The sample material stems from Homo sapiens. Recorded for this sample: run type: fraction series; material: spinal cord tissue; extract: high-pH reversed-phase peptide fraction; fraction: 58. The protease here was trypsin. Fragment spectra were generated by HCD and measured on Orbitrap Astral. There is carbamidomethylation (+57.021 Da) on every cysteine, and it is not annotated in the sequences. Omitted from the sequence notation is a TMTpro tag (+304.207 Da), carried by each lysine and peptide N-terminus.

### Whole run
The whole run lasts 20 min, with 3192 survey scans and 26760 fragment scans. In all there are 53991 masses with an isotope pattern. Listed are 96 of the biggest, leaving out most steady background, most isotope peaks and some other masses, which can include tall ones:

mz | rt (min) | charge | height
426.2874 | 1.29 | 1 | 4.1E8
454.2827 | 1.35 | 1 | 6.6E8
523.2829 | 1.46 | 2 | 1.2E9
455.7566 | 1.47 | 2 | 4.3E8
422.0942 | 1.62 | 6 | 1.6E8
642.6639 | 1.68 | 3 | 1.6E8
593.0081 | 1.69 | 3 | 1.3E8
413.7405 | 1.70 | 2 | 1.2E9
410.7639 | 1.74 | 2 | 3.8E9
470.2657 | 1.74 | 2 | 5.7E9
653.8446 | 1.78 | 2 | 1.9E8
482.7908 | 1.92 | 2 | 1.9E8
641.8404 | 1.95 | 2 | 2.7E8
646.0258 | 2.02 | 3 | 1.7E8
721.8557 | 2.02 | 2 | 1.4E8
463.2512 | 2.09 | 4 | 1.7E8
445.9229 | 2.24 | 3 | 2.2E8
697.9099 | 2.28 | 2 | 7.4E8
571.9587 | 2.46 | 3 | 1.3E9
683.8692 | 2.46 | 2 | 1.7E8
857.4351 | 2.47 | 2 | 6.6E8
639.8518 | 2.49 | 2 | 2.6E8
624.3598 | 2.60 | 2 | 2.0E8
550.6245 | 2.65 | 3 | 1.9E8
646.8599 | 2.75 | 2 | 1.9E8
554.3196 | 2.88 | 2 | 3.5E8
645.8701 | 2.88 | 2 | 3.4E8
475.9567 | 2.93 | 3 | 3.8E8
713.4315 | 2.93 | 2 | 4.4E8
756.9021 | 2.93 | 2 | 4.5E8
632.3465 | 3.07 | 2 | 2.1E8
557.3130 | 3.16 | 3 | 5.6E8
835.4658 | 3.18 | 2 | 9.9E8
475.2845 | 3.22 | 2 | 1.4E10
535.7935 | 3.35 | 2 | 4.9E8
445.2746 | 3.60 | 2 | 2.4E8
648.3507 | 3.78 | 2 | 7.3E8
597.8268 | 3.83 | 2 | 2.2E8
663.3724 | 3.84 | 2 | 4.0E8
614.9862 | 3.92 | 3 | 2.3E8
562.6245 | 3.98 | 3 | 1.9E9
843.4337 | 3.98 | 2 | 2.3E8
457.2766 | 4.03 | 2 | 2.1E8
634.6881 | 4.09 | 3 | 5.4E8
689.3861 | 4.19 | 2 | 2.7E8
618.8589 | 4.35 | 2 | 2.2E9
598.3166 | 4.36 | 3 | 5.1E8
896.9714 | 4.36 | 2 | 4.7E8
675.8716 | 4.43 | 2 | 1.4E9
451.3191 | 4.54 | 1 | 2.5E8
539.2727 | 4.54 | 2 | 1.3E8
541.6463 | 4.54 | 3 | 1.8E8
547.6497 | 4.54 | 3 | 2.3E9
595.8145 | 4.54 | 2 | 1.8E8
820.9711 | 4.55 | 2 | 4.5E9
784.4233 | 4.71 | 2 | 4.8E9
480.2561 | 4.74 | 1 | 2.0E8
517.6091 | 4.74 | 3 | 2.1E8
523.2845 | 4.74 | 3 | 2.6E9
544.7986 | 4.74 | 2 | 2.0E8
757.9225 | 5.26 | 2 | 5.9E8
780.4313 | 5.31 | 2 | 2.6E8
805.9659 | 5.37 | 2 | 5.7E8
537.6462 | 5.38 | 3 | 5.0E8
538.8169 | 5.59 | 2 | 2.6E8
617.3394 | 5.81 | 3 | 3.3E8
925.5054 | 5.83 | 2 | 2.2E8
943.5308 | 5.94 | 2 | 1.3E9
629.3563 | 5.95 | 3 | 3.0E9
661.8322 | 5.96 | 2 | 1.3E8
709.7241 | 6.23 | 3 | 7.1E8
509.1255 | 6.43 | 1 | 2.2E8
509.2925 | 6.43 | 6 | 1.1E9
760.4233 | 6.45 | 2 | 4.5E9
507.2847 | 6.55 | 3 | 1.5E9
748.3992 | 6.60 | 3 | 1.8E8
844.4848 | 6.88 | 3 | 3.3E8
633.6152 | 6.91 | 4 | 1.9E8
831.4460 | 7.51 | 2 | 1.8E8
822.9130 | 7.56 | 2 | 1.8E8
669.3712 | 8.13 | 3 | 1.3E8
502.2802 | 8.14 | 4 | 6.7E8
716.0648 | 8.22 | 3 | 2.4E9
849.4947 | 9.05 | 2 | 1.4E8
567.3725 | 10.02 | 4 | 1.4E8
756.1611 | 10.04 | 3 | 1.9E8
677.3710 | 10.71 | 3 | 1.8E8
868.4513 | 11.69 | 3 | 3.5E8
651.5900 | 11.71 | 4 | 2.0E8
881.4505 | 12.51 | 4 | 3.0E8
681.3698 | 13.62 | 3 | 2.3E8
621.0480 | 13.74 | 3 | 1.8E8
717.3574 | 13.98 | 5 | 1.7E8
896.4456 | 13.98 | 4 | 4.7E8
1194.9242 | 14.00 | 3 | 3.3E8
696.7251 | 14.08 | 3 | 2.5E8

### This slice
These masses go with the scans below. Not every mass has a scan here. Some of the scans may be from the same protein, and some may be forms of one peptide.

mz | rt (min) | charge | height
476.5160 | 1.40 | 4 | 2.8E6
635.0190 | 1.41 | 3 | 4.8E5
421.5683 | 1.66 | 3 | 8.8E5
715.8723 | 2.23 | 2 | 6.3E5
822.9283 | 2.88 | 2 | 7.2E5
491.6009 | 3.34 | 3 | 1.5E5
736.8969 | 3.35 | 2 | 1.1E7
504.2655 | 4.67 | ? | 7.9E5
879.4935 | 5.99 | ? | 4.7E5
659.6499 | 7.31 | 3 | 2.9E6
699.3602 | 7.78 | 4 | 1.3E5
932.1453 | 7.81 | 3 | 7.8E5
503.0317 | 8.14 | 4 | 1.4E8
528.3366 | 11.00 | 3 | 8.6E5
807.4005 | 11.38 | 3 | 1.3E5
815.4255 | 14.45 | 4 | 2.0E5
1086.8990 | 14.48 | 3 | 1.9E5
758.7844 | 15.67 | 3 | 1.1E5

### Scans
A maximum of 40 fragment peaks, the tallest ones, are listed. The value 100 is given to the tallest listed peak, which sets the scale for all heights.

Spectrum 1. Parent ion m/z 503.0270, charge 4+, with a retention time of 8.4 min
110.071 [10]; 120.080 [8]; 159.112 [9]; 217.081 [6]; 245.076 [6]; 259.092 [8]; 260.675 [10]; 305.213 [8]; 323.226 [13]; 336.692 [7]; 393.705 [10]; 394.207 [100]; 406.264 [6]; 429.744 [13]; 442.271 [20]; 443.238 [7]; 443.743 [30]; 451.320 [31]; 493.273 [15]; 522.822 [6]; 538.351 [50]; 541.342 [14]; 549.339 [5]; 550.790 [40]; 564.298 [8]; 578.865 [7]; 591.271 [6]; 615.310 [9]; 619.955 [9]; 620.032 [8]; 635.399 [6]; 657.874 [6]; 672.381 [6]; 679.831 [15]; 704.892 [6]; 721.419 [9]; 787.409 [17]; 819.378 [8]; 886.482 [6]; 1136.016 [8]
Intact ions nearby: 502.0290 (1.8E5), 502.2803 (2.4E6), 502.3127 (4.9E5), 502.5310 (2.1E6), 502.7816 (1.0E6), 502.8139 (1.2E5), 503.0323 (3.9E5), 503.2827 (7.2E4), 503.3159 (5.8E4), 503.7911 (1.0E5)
Candidate: HVMDVVDEELSK - almost certain
Protein: Lon protease homolog, mitochondrial (LONP1, P36776)
Identified fragments:
ion	m/z
b4^2	394.207
y2	538.351
b7^2	550.790
y1	451.320
b5^2	443.743
b1	442.271
b4	787.409
b9^2	679.831
b6^2	493.273
b2	541.342
y2-18^2	260.675
imm H	110.071
b8^2	615.310
tag ion	305.213
internal-EE	259.092
b3^2	336.692
internal-DE	245.076
internal-DE-28	217.081
b3	672.381
b5	886.482

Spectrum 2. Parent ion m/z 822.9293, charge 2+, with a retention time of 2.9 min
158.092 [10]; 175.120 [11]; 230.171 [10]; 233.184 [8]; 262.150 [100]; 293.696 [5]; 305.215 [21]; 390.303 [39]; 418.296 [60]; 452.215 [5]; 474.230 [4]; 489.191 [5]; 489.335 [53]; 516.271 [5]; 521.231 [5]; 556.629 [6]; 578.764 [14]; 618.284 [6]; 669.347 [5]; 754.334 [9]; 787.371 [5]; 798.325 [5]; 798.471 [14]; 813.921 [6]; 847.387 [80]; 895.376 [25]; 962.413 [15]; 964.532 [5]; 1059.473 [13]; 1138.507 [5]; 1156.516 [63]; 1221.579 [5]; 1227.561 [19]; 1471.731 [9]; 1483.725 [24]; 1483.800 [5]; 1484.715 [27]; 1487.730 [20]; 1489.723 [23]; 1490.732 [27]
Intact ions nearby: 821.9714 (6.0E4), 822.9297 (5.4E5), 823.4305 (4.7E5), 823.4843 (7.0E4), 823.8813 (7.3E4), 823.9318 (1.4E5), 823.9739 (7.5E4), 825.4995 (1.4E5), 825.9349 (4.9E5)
Candidate: IAPPDGTAGSPDSR - almost certain
Protein: Probable E3 ubiquitin-protein ligase HECTD4 (HECTD4, Q9Y4D8)
Identified fragments:
ion	m/z
y2	262.150
y9	847.387
y12	1156.516
b1	418.296
b2	489.335
a1	390.303
tag ion	305.215
y13	1227.561
y10	962.413
y12^2	578.764
b5	798.471
y11	1059.473
y1	175.120
y1-17	158.092
y6	618.284
parent-18^2	813.921
y12-18	1138.507
y11-18^2	521.231
y4	474.230

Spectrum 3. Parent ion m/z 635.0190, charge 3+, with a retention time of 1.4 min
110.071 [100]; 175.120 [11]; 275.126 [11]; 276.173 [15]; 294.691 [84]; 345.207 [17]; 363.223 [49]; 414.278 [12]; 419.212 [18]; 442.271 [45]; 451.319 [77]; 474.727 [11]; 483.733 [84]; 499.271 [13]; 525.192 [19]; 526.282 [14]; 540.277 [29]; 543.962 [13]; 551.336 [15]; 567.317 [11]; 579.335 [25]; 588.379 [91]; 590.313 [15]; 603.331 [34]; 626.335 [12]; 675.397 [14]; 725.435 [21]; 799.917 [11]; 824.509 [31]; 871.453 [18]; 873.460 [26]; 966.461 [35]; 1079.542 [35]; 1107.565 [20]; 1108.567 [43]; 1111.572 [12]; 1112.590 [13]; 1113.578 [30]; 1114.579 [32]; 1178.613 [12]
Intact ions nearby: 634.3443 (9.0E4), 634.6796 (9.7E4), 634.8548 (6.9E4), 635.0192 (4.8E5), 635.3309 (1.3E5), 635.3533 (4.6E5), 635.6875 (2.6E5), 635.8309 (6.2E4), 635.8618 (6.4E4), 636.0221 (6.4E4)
Candidate: HHEEEIVHHK - almost certain
Protein: ATPase inhibitor, mitochondrial (ATP5IF1, Q9UII2)
Identified fragments:
ion	m/z
imm H	110.071
y2	588.379
y2^2	294.691
b5^2	483.733
y1	451.319
y3^2	363.223
b1	442.271
b5	966.461
b6	1079.542
y4	824.509
b6^2	540.277
b2	579.335
y3	725.435
internal-HEEE	525.192
b4^2	419.212
a2	551.336
b7	1178.613
a1	414.278
internal-HH	275.126
b5-18^2	474.727

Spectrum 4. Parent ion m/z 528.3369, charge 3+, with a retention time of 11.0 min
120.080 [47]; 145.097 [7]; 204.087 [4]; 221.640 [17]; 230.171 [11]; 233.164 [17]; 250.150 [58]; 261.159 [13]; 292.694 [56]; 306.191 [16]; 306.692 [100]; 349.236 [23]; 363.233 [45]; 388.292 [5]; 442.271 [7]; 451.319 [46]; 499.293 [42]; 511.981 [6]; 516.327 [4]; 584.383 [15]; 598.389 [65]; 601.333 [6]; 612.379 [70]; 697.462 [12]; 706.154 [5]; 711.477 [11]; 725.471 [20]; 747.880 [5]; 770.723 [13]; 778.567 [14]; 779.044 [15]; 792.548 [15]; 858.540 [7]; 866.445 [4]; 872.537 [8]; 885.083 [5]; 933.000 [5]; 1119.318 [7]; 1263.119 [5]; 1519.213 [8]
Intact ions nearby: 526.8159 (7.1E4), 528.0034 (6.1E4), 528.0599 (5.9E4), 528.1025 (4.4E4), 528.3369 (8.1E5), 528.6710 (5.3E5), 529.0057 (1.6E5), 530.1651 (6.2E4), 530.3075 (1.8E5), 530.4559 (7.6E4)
Candidate: HGLIFLFK - almost certain
Protein: Ubiquitin carboxyl-terminal hydrolase isozyme L5 (UCHL5, Q9Y5K5)
Identified fragments:
ion	m/z
b3^2	306.692
b3	612.379
y2	598.389
b2^2	250.150
imm F	120.080
y1	451.319
b4^2	363.233
b2	499.293
b4	725.471
internal-IF-28	233.164
b1^2	221.640
a3	584.383
internal-IF	261.159
y3	711.477
b5	872.537
y4	858.540
b1	442.271

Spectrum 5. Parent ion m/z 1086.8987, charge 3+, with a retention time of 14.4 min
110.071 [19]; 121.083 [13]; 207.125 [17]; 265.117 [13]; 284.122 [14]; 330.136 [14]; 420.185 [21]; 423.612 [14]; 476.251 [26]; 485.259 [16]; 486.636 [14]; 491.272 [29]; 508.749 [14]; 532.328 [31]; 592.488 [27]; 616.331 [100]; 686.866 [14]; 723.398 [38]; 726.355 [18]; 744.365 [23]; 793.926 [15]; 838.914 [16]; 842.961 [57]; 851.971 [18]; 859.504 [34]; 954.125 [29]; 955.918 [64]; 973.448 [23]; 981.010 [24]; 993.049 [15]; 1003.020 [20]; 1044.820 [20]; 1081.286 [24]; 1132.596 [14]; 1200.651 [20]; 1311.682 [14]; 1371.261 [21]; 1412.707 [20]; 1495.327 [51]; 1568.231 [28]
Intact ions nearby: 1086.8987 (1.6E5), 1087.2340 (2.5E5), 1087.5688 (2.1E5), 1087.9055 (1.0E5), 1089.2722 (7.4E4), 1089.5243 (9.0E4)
Candidate: REEEANVVLTGTVEEILNVDPVQHTY - highly likely
Protein: Agrin (AGRN, O00468)
Identified fragments:
ion	m/z
b8^2	616.331
b13-18^2	842.961
b10^2	723.398
b15^2	981.010
y6	744.365
y3	420.185
b19^2	1200.651
imm H	110.071
b13^2	851.971
y6-18	726.355
internal-EEIL	485.259
b12-17^2	793.926
b6-17^2	508.749
b7	1132.596
y2-18	265.117

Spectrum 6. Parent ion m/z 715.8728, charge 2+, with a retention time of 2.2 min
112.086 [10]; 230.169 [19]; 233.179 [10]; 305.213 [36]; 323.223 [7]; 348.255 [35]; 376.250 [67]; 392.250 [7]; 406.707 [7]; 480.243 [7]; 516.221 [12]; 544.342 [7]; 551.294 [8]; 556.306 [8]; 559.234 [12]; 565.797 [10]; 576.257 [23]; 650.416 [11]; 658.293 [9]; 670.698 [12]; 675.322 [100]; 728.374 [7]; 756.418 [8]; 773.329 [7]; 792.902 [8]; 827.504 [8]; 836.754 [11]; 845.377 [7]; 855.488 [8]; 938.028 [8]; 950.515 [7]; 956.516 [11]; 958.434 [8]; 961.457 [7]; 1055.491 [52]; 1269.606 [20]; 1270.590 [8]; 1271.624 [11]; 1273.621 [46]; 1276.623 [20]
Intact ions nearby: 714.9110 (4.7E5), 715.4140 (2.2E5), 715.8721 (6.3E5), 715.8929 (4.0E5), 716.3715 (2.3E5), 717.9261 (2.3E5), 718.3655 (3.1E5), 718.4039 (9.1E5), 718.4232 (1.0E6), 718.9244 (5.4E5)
Candidate: APAPDVPGCSR - almost certain
Protein: Laminin subunit beta-2 (LAMB2, P55268)
Identified fragments:
ion	m/z
y6	675.322
b1	376.250
y10	1055.491
tag ion	305.213
a1	348.255
y5	576.257
imm R-17	112.086
y6-17	658.293
b5	756.418
b6	855.488
y9	958.434
y7-17	773.329
internal-PAPDV	480.243
b3	544.342

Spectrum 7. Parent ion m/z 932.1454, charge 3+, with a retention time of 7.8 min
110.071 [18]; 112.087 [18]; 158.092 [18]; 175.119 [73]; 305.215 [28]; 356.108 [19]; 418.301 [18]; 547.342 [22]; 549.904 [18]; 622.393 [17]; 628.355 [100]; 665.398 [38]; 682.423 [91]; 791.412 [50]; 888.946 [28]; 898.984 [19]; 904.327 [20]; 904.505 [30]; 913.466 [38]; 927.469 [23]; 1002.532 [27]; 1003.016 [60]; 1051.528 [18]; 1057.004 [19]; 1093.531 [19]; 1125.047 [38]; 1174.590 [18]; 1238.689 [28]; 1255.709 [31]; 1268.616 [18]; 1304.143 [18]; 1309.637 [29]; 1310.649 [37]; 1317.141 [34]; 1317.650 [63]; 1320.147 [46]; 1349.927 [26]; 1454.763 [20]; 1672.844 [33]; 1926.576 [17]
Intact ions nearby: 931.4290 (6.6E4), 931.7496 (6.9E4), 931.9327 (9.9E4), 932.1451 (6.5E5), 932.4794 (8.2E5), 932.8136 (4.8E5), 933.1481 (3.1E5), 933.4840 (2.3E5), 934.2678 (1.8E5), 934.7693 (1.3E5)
Candidate: LEEDINSSMTN[Deamidated]STAASRPPVTLR - highly likely
Protein: Poly(rC)-binding protein 1 (PCBP1, Q15365)
Identified fragments:
ion	m/z
y12^2	628.355
y6	682.423
y1	175.119
b4	791.412
y6-17	665.398
b22^2	1310.649
y16-17	1672.844
y12	1255.709
b5	904.505
y12-17	1238.689
y17^2	888.946
tag ion	305.215
y19^2	1002.532
b2	547.342
y14-17	1454.763
b17^2	1057.004
b1	418.301
y1-17	158.092
b8-18	1174.590
imm R-17	112.087
y20-17^2	1051.528

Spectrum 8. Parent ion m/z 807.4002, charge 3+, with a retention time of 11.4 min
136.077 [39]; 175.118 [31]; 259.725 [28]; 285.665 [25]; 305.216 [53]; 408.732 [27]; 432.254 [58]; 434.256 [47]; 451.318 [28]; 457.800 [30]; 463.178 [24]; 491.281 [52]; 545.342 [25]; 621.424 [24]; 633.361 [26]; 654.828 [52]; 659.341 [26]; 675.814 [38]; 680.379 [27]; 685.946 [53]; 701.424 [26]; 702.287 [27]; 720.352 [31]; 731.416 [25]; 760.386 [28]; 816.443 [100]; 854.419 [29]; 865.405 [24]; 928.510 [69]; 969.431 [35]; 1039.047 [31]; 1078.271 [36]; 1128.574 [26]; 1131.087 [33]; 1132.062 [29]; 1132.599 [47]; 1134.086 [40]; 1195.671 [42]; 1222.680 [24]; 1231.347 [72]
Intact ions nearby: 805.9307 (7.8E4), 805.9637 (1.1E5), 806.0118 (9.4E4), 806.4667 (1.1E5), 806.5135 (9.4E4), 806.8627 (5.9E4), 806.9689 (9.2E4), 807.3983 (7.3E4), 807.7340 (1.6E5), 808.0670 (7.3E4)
Candidate: EGPIDLGACNQDDWISAVR - highly likely
Protein: Ubiquitin carboxyl-terminal hydrolase isozyme L5 (UCHL5, Q9Y5K5)
Identified fragments:
ion	m/z
b5	816.443
y4	432.254
tag ion	305.216
b2	491.281
b1	434.256
y1	175.118
b4	701.424
y6	731.416
y5	545.342

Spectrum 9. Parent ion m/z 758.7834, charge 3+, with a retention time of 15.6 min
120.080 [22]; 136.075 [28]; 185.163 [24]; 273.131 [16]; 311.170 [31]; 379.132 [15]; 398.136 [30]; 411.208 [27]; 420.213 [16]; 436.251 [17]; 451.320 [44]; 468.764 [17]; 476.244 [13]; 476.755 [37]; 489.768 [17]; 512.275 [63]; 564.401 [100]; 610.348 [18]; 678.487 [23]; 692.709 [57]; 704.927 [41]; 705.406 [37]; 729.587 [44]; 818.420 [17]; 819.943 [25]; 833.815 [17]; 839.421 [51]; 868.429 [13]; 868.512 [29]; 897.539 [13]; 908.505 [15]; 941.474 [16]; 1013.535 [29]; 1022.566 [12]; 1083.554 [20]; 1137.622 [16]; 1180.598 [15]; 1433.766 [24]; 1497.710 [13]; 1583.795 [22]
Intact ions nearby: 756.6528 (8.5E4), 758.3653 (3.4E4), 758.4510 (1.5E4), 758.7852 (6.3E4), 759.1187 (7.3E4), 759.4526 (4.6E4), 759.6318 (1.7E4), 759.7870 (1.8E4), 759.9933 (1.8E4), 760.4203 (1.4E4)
Candidate: MTSTNLALVFGSALLK - highly likely
Protein: Rho GTPase-activating protein 36 (ARHGAP36, Q6ZRI8)
Identified fragments:
ion	m/z
y2	564.401
b5	839.421
y1	451.320
imm F	120.080
b1	436.251

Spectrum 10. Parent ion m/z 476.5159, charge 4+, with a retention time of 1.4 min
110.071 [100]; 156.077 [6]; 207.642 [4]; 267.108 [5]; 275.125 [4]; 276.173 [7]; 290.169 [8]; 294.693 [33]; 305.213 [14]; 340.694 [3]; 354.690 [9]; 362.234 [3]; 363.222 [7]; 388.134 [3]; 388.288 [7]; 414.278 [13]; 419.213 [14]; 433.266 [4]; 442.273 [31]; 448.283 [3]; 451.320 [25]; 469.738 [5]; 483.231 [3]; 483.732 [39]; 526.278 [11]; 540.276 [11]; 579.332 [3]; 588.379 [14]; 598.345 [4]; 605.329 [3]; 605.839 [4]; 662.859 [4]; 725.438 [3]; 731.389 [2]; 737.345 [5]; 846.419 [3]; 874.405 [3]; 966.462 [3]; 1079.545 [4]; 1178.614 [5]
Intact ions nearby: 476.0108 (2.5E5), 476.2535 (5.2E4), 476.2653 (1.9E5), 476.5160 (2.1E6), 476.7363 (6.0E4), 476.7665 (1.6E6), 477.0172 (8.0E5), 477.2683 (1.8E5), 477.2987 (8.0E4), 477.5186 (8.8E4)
Same neutral mass as scan 3, in a different charge state and at about the same time. Recurring here: that scan's b6, b6^2, b7, y1, y2, y2^2, y3 and y3^2.
Candidate: HHEEEIVHHK - almost certain
Protein: ATPase inhibitor, mitochondrial (ATP5IF1, Q9UII2)
Identified fragments:
ion	m/z
imm H	110.071
b5^2	483.732
y2^2	294.693
b1	442.273
y1	451.320
b4^2	419.213
y2	588.379
tag ion	305.213
a1	414.278
b6^2	540.276
b3^2	354.690
b2^2	290.169
y3^2	363.222
b7	1178.614
internal-HE	267.108
b6	1079.545
y7^2	598.345
y8^2	662.859
internal-HH	275.125
y3	725.438
b5	966.462
b2	579.332
internal-EEE	388.134
y9^2	731.389

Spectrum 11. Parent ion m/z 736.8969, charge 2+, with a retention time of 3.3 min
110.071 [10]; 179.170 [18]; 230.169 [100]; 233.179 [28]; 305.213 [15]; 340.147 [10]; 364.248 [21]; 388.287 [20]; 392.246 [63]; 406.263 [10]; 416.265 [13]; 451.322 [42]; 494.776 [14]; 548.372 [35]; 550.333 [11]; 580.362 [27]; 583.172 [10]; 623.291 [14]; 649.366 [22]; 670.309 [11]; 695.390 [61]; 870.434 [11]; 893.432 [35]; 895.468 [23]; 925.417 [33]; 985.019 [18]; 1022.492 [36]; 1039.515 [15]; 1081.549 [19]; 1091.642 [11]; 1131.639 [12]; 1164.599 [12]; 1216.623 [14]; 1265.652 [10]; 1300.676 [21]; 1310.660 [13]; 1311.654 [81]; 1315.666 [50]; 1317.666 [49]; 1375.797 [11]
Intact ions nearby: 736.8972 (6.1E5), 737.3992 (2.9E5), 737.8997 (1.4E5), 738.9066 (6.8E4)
Candidate: SWAEDEK - almost certain
Protein: Laminin subunit beta-2 (LAMB2, P55268)
Identified fragments:
ion	m/z
b1	392.246
y3	695.390
y1	451.322
b6	1022.492
b5	893.432
y2	580.362
y5	895.468
b3	649.366
a1	364.248
y6	1081.549
tag ion	305.213
a2	550.333

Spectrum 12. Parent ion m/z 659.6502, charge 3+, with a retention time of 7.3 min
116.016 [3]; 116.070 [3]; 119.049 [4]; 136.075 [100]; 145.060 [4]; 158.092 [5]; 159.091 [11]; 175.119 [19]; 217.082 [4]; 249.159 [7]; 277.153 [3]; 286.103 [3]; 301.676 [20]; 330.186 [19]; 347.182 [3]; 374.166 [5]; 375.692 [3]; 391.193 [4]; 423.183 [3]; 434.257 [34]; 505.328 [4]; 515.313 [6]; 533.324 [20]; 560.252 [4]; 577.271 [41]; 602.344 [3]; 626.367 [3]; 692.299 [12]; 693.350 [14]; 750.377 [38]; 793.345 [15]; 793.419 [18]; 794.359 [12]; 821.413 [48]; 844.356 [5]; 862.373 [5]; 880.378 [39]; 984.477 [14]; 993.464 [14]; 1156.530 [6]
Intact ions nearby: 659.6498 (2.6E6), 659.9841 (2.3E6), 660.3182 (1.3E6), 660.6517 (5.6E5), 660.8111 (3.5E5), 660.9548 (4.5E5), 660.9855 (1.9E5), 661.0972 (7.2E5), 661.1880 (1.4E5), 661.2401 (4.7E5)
Candidate: EVCGAYLSTDWSER - almost certain
Protein: TBC1 domain family member 24 (TBC1D24, Q9ULP9)
Identified fragments:
ion	m/z
imm Y	136.075
b5	821.413
y4	577.271
y7	880.378
b4	750.377
b1	434.257
b2	533.324
y1	175.119
a5	793.419
y6	793.345
b3	693.350
y8	993.464
b6	984.477
y5	692.299
imm W	159.091
internal-YL-28	249.159
b2-18	515.313
y9	1156.530
y7-18	862.373
y1-17	158.092
y3-17	374.166
y3	391.193
internal-TD	217.082
a2	505.328
internal-YL	277.153

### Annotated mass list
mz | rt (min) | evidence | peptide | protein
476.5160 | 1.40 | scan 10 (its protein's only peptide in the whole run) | HHEEEIVHHK | ATP5IF1 (rests on one peptide)
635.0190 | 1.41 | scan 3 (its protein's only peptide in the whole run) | HHEEEIVHHK | ATP5IF1 (rests on one peptide)
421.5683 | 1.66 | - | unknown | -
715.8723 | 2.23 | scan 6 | APAPDVPGCSR | LAMB2
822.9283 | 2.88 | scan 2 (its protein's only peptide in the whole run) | IAPPDGTAGSPDSR | HECTD4 (rests on one peptide)
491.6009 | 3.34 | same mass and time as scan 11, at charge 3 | SWAEDEK | LAMB2
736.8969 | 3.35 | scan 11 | SWAEDEK | LAMB2
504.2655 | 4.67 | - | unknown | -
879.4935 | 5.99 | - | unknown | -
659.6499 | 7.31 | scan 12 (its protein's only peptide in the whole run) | EVCGAYLSTDWSER | TBC1D24 (rests on one peptide)
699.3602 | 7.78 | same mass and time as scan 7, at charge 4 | LEEDINSSMTN[Deamidated]STAASRPPVTLR | PCBP1
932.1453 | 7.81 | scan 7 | LEEDINSSMTN[Deamidated]STAASRPPVTLR | PCBP1
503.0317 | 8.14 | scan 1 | HVMDVVDEELSK | LONP1
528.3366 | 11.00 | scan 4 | HGLIFLFK | UCHL5
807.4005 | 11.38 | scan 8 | EGPIDLGACNQDDWISAVR | UCHL5
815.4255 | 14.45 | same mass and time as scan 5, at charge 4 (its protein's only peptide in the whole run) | REEEANVVLTGTVEEILNVDPVQHTY | AGRN (rests on one peptide)
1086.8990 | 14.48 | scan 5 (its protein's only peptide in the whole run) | REEEANVVLTGTVEEILNVDPVQHTY | AGRN (rests on one peptide)
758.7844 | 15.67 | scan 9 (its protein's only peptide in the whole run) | MTSTNLALVFGSALLK | ARHGAP36 (rests on one peptide)

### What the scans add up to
- Scans 4 and 8: 2 peptides of Ubiquitin carboxyl-terminal hydrolase isozyme L5 (UCHL5, Q9Y5K5). These scans cover residues 50-57 and 183-201 of its 329 residues.
- Scans 6 and 11: 2 peptides of Laminin subunit beta-2 (LAMB2, P55268). These scans cover residues 34-44 and 1595-1601 of its 1798 residues.